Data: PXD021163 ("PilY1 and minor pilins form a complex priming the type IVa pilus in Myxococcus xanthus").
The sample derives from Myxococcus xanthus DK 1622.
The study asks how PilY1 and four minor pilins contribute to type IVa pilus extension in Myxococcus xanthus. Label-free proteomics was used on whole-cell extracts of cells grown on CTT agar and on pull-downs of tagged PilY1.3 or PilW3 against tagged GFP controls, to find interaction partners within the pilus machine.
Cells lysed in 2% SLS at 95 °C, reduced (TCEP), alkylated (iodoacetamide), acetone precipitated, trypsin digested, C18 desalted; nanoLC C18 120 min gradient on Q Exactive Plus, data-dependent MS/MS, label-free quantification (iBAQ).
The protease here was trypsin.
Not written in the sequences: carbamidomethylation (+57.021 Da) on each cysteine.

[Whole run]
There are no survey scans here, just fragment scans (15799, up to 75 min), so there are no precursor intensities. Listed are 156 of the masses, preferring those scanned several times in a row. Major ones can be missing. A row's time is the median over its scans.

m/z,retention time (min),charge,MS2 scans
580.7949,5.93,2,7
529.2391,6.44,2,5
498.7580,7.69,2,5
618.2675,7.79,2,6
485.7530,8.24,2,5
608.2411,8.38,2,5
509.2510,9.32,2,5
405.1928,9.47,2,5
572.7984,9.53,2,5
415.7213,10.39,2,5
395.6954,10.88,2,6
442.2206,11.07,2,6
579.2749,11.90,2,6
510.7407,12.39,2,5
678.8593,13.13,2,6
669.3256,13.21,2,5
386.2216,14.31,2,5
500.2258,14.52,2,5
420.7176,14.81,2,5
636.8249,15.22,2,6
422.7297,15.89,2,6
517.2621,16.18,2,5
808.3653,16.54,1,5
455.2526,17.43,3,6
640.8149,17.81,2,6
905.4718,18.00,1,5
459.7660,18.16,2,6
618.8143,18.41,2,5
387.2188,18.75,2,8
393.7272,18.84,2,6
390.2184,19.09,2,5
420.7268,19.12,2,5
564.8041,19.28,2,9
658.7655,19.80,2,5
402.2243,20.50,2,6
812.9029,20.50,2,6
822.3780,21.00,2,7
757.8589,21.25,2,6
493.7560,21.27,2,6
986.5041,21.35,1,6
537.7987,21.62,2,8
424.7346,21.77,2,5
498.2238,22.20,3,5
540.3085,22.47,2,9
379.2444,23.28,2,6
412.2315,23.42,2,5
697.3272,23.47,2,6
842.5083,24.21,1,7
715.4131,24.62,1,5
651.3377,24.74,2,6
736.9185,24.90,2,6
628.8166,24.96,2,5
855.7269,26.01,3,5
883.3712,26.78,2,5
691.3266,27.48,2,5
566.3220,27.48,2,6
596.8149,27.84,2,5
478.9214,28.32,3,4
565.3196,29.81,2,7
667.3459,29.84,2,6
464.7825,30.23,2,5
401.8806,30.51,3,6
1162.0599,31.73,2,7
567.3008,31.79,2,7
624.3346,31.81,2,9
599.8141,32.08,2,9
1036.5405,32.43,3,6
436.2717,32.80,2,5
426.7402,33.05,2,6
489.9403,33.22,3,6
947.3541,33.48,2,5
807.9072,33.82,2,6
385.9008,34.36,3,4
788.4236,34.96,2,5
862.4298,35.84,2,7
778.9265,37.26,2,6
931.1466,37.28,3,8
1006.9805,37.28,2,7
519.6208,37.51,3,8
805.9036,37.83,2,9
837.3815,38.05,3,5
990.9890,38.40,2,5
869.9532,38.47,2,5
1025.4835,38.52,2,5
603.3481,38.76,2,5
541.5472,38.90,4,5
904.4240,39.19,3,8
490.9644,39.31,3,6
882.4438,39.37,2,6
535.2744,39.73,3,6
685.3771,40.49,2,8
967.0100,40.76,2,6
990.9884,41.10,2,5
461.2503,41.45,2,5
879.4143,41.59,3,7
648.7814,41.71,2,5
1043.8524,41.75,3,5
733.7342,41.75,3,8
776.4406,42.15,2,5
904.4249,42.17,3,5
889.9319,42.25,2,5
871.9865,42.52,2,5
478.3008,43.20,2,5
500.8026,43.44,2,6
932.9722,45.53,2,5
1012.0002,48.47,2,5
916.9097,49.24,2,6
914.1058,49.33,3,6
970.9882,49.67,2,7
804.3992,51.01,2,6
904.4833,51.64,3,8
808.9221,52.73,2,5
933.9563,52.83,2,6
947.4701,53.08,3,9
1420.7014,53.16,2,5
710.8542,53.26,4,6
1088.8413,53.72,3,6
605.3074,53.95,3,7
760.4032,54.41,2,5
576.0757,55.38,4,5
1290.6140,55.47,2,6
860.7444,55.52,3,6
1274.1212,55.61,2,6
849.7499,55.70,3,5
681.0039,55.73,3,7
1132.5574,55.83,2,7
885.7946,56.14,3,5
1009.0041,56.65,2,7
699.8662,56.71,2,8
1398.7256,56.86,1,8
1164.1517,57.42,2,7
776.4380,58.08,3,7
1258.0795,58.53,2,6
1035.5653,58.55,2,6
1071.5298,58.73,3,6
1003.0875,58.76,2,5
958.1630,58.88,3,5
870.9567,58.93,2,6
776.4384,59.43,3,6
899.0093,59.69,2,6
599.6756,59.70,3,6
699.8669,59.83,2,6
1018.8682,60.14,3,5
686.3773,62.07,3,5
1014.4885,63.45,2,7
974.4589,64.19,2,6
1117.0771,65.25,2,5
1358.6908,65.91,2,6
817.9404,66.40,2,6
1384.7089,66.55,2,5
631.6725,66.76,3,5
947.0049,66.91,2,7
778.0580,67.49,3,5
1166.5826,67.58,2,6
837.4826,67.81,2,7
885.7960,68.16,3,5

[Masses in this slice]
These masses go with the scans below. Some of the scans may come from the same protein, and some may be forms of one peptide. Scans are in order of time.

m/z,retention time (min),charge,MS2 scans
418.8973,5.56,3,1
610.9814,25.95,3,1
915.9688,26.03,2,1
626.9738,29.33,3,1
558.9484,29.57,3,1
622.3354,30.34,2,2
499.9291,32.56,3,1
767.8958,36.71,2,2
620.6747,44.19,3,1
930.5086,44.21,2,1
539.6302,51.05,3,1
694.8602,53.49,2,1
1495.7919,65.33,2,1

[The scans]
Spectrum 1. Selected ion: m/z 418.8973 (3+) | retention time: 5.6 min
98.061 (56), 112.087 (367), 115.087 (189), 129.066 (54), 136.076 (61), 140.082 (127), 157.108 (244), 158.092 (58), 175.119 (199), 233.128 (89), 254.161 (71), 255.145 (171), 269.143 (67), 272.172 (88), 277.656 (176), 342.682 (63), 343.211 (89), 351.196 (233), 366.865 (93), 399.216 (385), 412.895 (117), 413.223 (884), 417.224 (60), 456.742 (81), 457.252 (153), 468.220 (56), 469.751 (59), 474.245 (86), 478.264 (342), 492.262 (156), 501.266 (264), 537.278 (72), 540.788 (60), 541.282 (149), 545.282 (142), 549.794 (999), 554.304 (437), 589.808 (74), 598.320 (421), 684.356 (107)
Ranking:
1. RPYGARPNAPR (0.99)
From: TonB dependent receptor (MXAN_5023, Q1D2E5)
Peak annotations:
98.061 56 none
112.087 367 imm(R-NH3)
115.087 189 none
129.066 54 int(GA)
136.076 61 imm(Y)
140.082 127 none
157.108 244 y1-H2O
158.092 58 y1-NH3
175.119 199 y1
233.128 89 none
254.161 71 b2
255.145 171 y2-NH3
269.143 67 y5-NH3++
272.172 88 y2
277.656 176 y5++
342.682 63 b6-NH3++
343.211 89 y3
351.196 233 b6++
366.865 93 y10+++
399.216 385 b3-H2O
412.895 117 prec-H2O+++
413.223 884 prec-NH3+++
417.224 60 b3
456.742 81 b8++
457.252 153 y4
468.220 56 none
469.751 59 none
474.245 86 b4
478.264 342 none
492.262 156 b9++
501.266 264 y9++
537.278 72 y5-NH3
540.788 60 b10++
541.282 149 y10-NH3++
545.282 142 b5
549.794 999 y10++
554.304 437 y5
589.808 74 none
598.320 421 none
684.356 107 b6-NH3

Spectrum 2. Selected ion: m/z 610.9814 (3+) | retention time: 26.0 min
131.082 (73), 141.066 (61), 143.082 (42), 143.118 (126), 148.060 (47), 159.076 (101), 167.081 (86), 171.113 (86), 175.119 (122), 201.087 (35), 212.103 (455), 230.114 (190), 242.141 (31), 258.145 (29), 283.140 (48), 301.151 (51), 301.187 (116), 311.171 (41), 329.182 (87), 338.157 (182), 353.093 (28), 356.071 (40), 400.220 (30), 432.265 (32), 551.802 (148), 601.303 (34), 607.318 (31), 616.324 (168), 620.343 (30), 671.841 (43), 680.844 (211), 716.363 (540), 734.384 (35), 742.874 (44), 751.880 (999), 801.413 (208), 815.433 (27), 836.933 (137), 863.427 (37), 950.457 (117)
Ranking:
1. ASAVAAEEGAAATLGETRR (0.99)
From: Efflux transporter, HAE1 family, outer membrane efflux protein (MXAN_5030, Q1D2D8)
Peak annotations:
131.082 73 a2
141.066 61 b2-H2O
143.082 42 int(AA)
143.118 126 int(AV-CO)
148.060 47 none
159.076 101 b2
167.081 86 none
171.113 86 int(AV)
175.119 122 y1
201.087 35 int(AE)
212.103 455 b3-H2O
230.114 190 b3
242.141 31 none
258.145 29 int(SAV)
283.140 48 none
301.151 51 none
301.187 116 a4
311.171 41 b4-H2O
329.182 87 b4
338.157 182 none
353.093 28 none
356.071 40 none
400.220 30 b5
432.265 32 y3
551.802 148 y11++
601.303 34 y5-NH3
607.318 31 y12-H2O++
616.324 168 y12++
620.343 30 none
671.841 43 y13-H2O++
680.844 211 y13++
716.363 540 y14++
734.384 35 none
742.874 44 y15-H2O++
751.880 999 y15++
801.413 208 y16++
815.433 27 y7-NH3
836.933 137 y17++
863.427 37 none
950.457 117 none

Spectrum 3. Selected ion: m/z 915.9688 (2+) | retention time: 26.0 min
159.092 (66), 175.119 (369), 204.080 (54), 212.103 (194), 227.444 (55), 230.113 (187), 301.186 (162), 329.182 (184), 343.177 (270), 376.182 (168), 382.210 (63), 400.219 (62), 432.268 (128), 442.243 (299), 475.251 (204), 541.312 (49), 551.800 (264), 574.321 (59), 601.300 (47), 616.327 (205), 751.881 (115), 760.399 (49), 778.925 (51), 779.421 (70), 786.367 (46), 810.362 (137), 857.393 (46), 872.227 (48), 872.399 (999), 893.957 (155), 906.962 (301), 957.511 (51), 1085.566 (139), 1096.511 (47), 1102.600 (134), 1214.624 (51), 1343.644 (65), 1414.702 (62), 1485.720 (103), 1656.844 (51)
The same neutral mass as scan 2, in a different charge state and at about the same time. The peaks in common include scan 2's b3, b4, b5, y1, y3, y11++, y12++ and y15++.
Ranking:
1. ASAVAAEEGAAATLGETRR (0.99)
From: Efflux transporter, HAE1 family, outer membrane efflux protein (MXAN_5030, Q1D2D8)
Peak annotations:
159.092 66 none
175.119 369 y1
204.080 54 none
212.103 194 b3-H2O
227.444 55 none
230.113 187 b3
301.186 162 a4
329.182 184 b4
343.177 270 none
376.182 168 none
382.210 63 b5-H2O
400.219 62 b5
432.268 128 y3
442.243 299 none
475.251 204 none
541.312 49 none
551.800 264 y11++
574.321 59 none
601.300 47 y5-NH3
616.327 205 y12++
751.881 115 y15++
760.399 49 none
778.925 51 none
779.421 70 none
786.367 46 b9
810.362 137 none
857.393 46 b10
872.227 48 none
872.399 999 none
893.957 155 none
906.962 301 prec-H2O++
957.511 51 y9-NH3
1085.566 139 y11-NH3
1096.511 47 none
1102.600 134 y11
1214.624 51 y12-NH3
1343.644 65 y13-NH3
1414.702 62 y14-NH3
1485.720 103 y15-NH3
1656.844 51 b18

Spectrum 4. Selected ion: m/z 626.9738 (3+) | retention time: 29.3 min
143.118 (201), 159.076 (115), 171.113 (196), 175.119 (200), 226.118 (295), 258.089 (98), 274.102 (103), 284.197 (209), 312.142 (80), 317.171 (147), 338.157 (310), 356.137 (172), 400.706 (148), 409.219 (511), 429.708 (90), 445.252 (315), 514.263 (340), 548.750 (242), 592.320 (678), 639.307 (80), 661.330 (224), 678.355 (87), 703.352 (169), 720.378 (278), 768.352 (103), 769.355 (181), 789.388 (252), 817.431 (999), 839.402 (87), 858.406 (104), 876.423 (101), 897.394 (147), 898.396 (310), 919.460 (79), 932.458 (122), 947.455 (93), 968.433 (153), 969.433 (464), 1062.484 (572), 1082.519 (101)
Ranking:
1. LREDFQSADPQFGNVR (0.99)
From: TonB dependent receptor (MXAN_5023, Q1D2E5)
Peak annotations:
143.118 201 none
159.076 115 int(SA)
171.113 196 none
175.119 200 y1
226.118 295 int(PQ)
258.089 98 none
274.102 103 int(SAD)
284.197 209 none
312.142 80 none
317.171 147 none
338.157 310 none
356.137 172 none
400.706 148 y7-NH3++
409.219 511 y7++
429.708 90 b7-H2O++
445.252 315 y4
514.263 340 b4
548.750 242 none
592.320 678 y5
639.307 80 none
661.330 224 b5
678.355 87 none
703.352 169 y6-NH3
720.378 278 y6
768.352 103 none
769.355 181 none
789.388 252 b6
817.431 999 y7
839.402 87 none
858.406 104 b7-H2O
876.423 101 b7
897.394 147 none
898.396 310 none
919.460 79 a8
932.458 122 y8
947.455 93 b8
968.433 153 none
969.433 464 none
1062.484 572 b9
1082.519 101 none
Likely also present: GLLAEEEATYR (2+, m/z 626.31): b2 = 171.113; b3 = 284.197; y5 = 639.307; y6 = 768.352; y7 = 897.394; y8 = 968.433

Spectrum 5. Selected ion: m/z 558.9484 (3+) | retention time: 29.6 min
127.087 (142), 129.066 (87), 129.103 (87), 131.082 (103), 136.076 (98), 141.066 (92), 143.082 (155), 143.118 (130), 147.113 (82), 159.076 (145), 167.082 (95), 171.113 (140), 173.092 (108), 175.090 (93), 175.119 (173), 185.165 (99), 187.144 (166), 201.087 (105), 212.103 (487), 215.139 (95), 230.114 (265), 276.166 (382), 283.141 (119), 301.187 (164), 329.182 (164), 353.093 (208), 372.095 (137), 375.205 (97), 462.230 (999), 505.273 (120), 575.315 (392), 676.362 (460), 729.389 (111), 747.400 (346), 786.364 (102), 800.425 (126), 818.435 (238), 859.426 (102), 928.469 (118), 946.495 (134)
Relative to scan 2, the neutral mass is about 156.10 Da lighter. The peaks in common include scan 2's b2, b3, b4 and y1. Moved by the same mass: scan 2's y3 to 276.166 (y2 here).
Ranking:
1. ASAVAAEEGAAATLGETR (0.99)
From: Efflux transporter, HAE1 family, outer membrane efflux protein (MXAN_5030, Q1D2D8)
Peak annotations:
127.087 142 none
129.066 87 int(GA)
129.103 87 none
131.082 103 a2
136.076 98 none
141.066 92 b2-H2O
143.082 155 int(AA)
143.118 130 int(AV-CO)
147.113 82 none
159.076 145 b2
167.082 95 none
171.113 140 int(AV)
173.092 108 int(AT)
175.090 93 none
175.119 173 y1
185.165 99 none
187.144 166 int(TL-CO)
201.087 105 int(AE)
212.103 487 b3-H2O
215.139 95 int(TL)
230.114 265 b3
276.166 382 y2
283.141 119 none
301.187 164 a4
329.182 164 b4
353.093 208 none
372.095 137 none
375.205 97 none
462.230 999 y4
505.273 120 none
575.315 392 y5
676.362 460 y6
729.389 111 y7-H2O
747.400 346 y7
786.364 102 b9
800.425 126 y8-H2O
818.435 238 y8
859.426 102 none
928.469 118 none
946.495 134 y10

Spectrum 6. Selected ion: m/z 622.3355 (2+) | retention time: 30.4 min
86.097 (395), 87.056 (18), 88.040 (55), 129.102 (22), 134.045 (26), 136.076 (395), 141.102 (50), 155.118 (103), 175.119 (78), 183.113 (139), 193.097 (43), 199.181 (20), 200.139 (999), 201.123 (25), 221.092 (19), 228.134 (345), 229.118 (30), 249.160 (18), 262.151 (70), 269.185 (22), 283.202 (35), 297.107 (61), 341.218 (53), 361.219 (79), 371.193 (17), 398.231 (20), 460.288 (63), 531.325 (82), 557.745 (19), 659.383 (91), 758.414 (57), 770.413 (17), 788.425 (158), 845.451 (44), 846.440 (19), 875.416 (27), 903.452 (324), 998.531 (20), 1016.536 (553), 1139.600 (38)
Ranking:
1. NILDEQAVVSR (0.99)
From: TonB dependent receptor (MXAN_5023, Q1D2E5)
Peak annotations:
86.097 395 imm(L/I)
87.056 18 a1
88.040 55 imm(D)
129.102 22 none
134.045 26 none
136.076 395 none
141.102 50 none
155.118 103 none
175.119 78 y1
183.113 139 none
193.097 43 none
199.181 20 none
200.139 999 a2
201.123 25 int(LD-CO)
221.092 19 none
228.134 345 b2
229.118 30 int(LD)
249.160 18 none
262.151 70 y2
269.185 22 none
283.202 35 none
297.107 61 none
341.218 53 b3
361.219 79 y3
371.193 17 none
398.231 20 none
460.288 63 y4
531.325 82 y5
557.745 19 none
659.383 91 y6
758.414 57 none
770.413 17 y7-H2O
788.425 158 y7
845.451 44 none
846.440 19 none
875.416 27 none
903.452 324 y8
998.531 20 y9-H2O
1016.536 553 y9
1139.600 38 none

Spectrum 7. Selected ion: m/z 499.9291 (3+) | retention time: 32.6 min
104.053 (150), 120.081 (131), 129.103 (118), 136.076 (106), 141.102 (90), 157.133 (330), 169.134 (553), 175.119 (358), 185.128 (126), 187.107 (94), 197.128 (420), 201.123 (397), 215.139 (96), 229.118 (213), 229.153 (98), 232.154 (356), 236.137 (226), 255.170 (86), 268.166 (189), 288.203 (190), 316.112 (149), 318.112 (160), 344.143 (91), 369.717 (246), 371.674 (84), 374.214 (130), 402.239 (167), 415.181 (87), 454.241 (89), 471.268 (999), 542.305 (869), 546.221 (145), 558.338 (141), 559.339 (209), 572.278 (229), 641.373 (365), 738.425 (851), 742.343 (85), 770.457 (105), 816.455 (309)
Ranking:
1. VEDAMLTPVAPAQR (0.99)
From: Efflux transporter, HAE1 family, outer membrane efflux protein (MXAN_5030, Q1D2D8)
Peak annotations:
104.053 150 imm(M)
120.081 131 none
129.103 118 none
136.076 106 none
141.102 90 none
157.133 330 none
169.134 553 int(PV-CO)
175.119 358 y1
185.128 126 none
187.107 94 none
197.128 420 int(PV)
201.123 397 a2
215.139 96 int(LT)
229.118 213 b2
229.153 98 none
232.154 356 none
236.137 226 y4++
255.170 86 none
268.166 189 int(PVA)
288.203 190 none
316.112 149 int(EDA)
318.112 160 int(DAM)
344.143 91 b3
369.717 246 y7++
371.674 84 none
374.214 130 y3
402.239 167 none
415.181 87 b4
454.241 89 y4-NH3
471.268 999 y4
542.305 869 y5
546.221 145 b5
558.338 141 none
559.339 209 none
572.278 229 none
641.373 365 y6
738.425 851 y7
742.343 85 b7-H2O
770.457 105 none
816.455 309 none

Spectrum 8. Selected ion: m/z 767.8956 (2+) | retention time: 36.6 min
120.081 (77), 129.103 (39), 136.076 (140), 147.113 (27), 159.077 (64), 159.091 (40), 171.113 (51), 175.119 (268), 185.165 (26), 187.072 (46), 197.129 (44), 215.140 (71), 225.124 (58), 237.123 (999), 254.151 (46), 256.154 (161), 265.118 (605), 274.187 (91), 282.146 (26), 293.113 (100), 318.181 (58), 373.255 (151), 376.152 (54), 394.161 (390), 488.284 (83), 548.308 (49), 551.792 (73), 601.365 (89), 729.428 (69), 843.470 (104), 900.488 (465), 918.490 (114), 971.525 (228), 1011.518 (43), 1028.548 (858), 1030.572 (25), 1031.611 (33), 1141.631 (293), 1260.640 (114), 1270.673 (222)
Ranking:
1. TYELGAGNQLDVVR (0.99)
From: Efflux transporter, HAE1 family, outer membrane efflux protein (MXAN_5030, Q1D2D8)
Peak annotations:
120.081 77 none
129.103 39 none
136.076 140 imm(Y)
147.113 27 none
159.077 64 none
159.091 40 none
171.113 51 int(LG)
175.119 268 y1
185.165 26 none
187.072 46 none
197.129 44 none
215.140 71 none
225.124 58 none
237.123 999 a2
254.151 46 none
256.154 161 none
265.118 605 b2
274.187 91 y2
282.146 26 none
293.113 100 int(YE)
318.181 58 none
373.255 151 y3
376.152 54 b3-H2O
394.161 390 b3
488.284 83 y4
548.308 49 none
551.792 73 none
601.365 89 y5
729.428 69 y6
843.470 104 y7
900.488 465 y8
918.490 114 none
971.525 228 y9
1011.518 43 y10-NH3
1028.548 858 y10
1030.572 25 none
1031.611 33 none
1141.631 293 y11
1260.640 114 none
1270.673 222 y12

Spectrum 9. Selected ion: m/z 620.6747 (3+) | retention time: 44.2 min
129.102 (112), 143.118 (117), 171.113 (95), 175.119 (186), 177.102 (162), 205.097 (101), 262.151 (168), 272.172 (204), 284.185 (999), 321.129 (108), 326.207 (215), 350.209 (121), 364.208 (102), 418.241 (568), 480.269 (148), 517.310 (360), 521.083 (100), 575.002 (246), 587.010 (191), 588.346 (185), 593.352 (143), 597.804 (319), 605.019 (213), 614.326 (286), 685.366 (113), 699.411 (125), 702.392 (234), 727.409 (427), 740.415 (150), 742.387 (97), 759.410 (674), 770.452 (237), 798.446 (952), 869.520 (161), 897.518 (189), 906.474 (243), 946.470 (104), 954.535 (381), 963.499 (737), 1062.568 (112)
Ranking:
1. SREALGLAVGFGNAVGVSR (0.99)
From: Efflux transporter, HAE1 family, outer membrane efflux protein (MXAN_5030, Q1D2D8)
Peak annotations:
129.102 112 none
143.118 117 int(LG-CO)
171.113 95 int(LG)
175.119 186 y1
177.102 162 int(GF-CO)
205.097 101 int(GF)
262.151 168 y2
272.172 204 none
284.185 999 none
321.129 108 none
326.207 215 none
350.209 121 none
364.208 102 b7++
418.241 568 y4
480.269 148 none
517.310 360 y5
521.083 100 none
575.002 246 none
587.010 191 none
588.346 185 y6
593.352 143 none
597.804 319 none
605.019 213 none
614.326 286 b6
685.366 113 y7-NH3
699.411 125 a7
702.392 234 y7
727.409 427 b7
740.415 150 none
742.387 97 y8-NH3
759.410 674 y8
770.452 237 a8
798.446 952 b8
869.520 161 a9
897.518 189 b9
906.474 243 y9
946.470 104 y10-NH3
954.535 381 b10
963.499 737 y10
1062.568 112 y11

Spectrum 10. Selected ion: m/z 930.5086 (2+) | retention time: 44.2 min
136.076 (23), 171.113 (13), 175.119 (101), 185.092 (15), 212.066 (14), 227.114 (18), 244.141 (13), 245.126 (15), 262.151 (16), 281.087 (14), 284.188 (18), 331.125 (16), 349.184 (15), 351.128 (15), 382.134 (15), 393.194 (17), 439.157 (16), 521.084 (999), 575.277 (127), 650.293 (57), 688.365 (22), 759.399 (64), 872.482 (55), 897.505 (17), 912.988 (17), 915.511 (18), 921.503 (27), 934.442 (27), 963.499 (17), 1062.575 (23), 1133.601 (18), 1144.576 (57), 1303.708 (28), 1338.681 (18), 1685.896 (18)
Same neutral mass as scan 9, in a different charge state and at about the same time. Shared peaks include that scan's b9, y1, y2, y8, y10 and y11.
Ranking:
1. SREALGLAVGFGNAVGVSR (0.90)
From: Efflux transporter, HAE1 family, outer membrane efflux protein (MXAN_5030, Q1D2D8)
Peak annotations:
136.076 23 none
171.113 13 none
175.119 101 y1
185.092 15 none
212.066 14 none
227.114 18 b2-NH3
244.141 13 b2
245.126 15 y2-NH3
262.151 16 y2
281.087 14 none
284.188 18 none
331.125 16 none
349.184 15 none
351.128 15 none
382.134 15 none
393.194 17 none
439.157 16 none
521.084 999 none
575.277 127 none
650.293 57 none
688.365 22 none
759.399 64 y8
872.482 55 none
897.505 17 b9
912.988 17 none
915.511 18 none
921.503 27 prec-H2O++
934.442 27 none
963.499 17 y10
1062.575 23 y11
1133.601 18 y12
1144.576 57 none
1303.708 28 y14
1338.681 18 none
1685.896 18 b18

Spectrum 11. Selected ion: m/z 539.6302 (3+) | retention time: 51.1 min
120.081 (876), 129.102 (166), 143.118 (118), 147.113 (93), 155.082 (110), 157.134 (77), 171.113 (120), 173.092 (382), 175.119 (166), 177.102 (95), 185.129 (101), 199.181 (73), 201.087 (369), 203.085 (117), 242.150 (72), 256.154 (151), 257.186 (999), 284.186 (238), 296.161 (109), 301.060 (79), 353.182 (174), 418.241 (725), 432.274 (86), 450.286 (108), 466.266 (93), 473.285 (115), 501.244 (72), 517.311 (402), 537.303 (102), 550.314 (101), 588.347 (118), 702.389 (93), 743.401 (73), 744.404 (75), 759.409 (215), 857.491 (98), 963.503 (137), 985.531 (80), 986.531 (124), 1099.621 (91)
Compared with scan 9, the neutral mass is about 243.13 Da lighter. Shared peaks include that scan's y1, y4, y5, y6, y7, y8 and y10.
Ranking:
1. EALGLAVGFGNAVGVSR (0.99)
From: Efflux transporter, HAE1 family, outer membrane efflux protein (MXAN_5030, Q1D2D8)
Peak annotations:
120.081 876 imm(F)
129.102 166 none
143.118 118 int(LG-CO)
147.113 93 none
155.082 110 none
157.134 77 int(AL-CO)
171.113 120 int(LG)
173.092 382 a2
175.119 166 y1
177.102 95 none
185.129 101 int(AL)
199.181 73 none
201.087 369 b2
203.085 117 none
242.150 72 int(ALG)
256.154 151 none
257.186 999 none
284.186 238 none
296.161 109 b3-H2O
301.060 79 none
353.182 174 b4-H2O
418.241 725 y4
432.274 86 none
450.286 108 none
466.266 93 b5-H2O
473.285 115 none
501.244 72 none
517.311 402 y5
537.303 102 b6-H2O
550.314 101 none
588.347 118 y6
702.389 93 y7
743.401 73 none
744.404 75 none
759.409 215 y8
857.491 98 none
963.503 137 y10
985.531 80 none
986.531 124 none
1099.621 91 none

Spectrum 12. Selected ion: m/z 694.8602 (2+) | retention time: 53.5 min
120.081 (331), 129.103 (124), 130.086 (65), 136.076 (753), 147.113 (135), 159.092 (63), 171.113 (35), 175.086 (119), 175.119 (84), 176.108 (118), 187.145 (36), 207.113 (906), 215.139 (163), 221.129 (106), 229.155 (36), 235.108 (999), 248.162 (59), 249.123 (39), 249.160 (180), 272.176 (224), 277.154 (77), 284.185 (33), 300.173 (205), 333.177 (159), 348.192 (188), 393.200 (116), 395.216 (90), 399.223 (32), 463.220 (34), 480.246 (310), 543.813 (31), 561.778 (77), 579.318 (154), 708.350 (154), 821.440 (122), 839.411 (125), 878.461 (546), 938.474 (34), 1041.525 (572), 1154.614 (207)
Ranking:
1. AYIYGLEVFGEK (0.99)
From: TonB dependent receptor (MXAN_5023, Q1D2E5)
Peak annotations:
120.081 331 imm(F)
129.103 124 y1-H2O
130.086 65 y1-NH3
136.076 753 imm(Y)
147.113 135 y1
159.092 63 none
171.113 35 int(GL)
175.086 119 none
175.119 84 none
176.108 118 none
187.145 36 none
207.113 906 a2
215.139 163 none
221.129 106 none
229.155 36 none
235.108 999 b2
248.162 59 none
249.123 39 none
249.160 180 int(YI-CO)
272.176 224 none
277.154 77 int(YI)
284.185 33 none
300.173 205 none
333.177 159 y3
348.192 188 b3
393.200 116 none
395.216 90 none
399.223 32 int(GLEV)
463.220 34 y4-NH3
480.246 310 y4
543.813 31 none
561.778 77 none
579.318 154 y5
708.350 154 y6
821.440 122 y7
839.411 125 none
878.461 546 y8
938.474 34 none
1041.525 572 y9
1154.614 207 y10

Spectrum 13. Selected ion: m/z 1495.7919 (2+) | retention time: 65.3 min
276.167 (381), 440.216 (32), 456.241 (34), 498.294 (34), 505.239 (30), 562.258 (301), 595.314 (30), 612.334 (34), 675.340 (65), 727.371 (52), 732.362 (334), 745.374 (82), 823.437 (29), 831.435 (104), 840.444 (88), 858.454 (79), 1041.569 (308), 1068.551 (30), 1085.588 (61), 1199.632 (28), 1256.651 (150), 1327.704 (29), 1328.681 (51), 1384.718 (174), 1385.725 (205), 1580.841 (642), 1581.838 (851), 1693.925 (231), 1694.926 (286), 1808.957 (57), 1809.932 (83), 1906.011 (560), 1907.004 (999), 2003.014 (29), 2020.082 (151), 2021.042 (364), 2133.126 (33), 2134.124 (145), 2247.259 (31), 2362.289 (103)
Ranking:
1. LSSSVGVDLLNPDLPVGAGGTPLVGIGGGDTR (0.50)
2. LSSSVGVDLLNPDLPVGAGGTPLVGLGGGDTR (0.50)
From: Efflux transporter, HAE1 family, outer membrane efflux protein (MXAN_5030, Q1D2D8)
Peak annotations, taking the likeliest candidate:
276.167 381 y2
440.216 32 int(LNPD)
456.241 34 b5-H2O
498.294 34 none
505.239 30 y5
562.258 301 y6
595.314 30 none
612.334 34 b7-H2O
675.340 65 y7
727.371 52 b8-H2O
732.362 334 y8
745.374 82 b8
823.437 29 none
831.435 104 y9
840.444 88 b9-H2O
858.454 79 b9
1041.569 308 y11
1068.551 30 b11-NH3
1085.588 61 b11
1199.632 28 y13
1256.651 150 y14
1327.704 29 y15
1328.681 51 none
1384.718 174 y16
1385.725 205 y16 iso1
1580.841 642 y18
1581.838 851 y18 iso1
1693.925 231 y19
1694.926 286 y19 iso1
1808.957 57 y20
1809.932 83 none
1906.011 560 y21
1907.004 999 y21 iso1
2003.014 29 y22-NH3
2020.082 151 y22
2021.042 364 none
2133.126 33 y23
2134.124 145 none
2247.259 31 none
2362.289 103 none

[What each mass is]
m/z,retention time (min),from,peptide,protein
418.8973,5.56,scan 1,RPYGARPNAPR,TonB dependent receptor (Q1D2E5)
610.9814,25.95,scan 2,ASAVAAEEGAAATLGETRR,"Efflux transporter, HAE1 family, outer membrane efflux protein (Q1D2D8)"
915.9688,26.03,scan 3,ASAVAAEEGAAATLGETRR,"Efflux transporter, HAE1 family, outer membrane efflux protein (Q1D2D8)"
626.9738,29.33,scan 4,LREDFQSADPQFGNVR,TonB dependent receptor (Q1D2E5)
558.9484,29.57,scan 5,ASAVAAEEGAAATLGETR,"Efflux transporter, HAE1 family, outer membrane efflux protein (Q1D2D8)"
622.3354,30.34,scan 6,NILDEQAVVSR,TonB dependent receptor (Q1D2E5)
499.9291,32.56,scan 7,VEDAMLTPVAPAQR,"Efflux transporter, HAE1 family, outer membrane efflux protein (Q1D2D8)"
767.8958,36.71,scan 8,TYELGAGNQLDVVR,"Efflux transporter, HAE1 family, outer membrane efflux protein (Q1D2D8)"
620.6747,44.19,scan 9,SREALGLAVGFGNAVGVSR,"Efflux transporter, HAE1 family, outer membrane efflux protein (Q1D2D8)"
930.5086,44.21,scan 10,SREALGLAVGFGNAVGVSR,"Efflux transporter, HAE1 family, outer membrane efflux protein (Q1D2D8)"
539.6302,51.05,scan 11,EALGLAVGFGNAVGVSR,"Efflux transporter, HAE1 family, outer membrane efflux protein (Q1D2D8)"
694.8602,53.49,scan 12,AYIYGLEVFGEK,TonB dependent receptor (Q1D2E5)
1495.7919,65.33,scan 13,LSSSVGVDLLNPDLPVGAGGTPLVGIGGGDTR (I or L uncertain),"Efflux transporter, HAE1 family, outer membrane efflux protein (Q1D2D8)"

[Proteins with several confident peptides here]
- Scans 1, 4, 6 and 12: 4 peptides of TonB dependent receptor (MXAN_5023, Q1D2E5). These scans cover residues 645-656, 679-694 and 771-792 of its 802 residues.
- Scans 2, 3, 5, 7, 8, 9, 10, 11 and 13: 7 peptides of Efflux transporter, HAE1 family, outer membrane efflux protein (MXAN_5030, Q1D2D8). These scans cover residues 34-47, 93-124, 151-169, 209-222 and 244-262 of its 462 residues.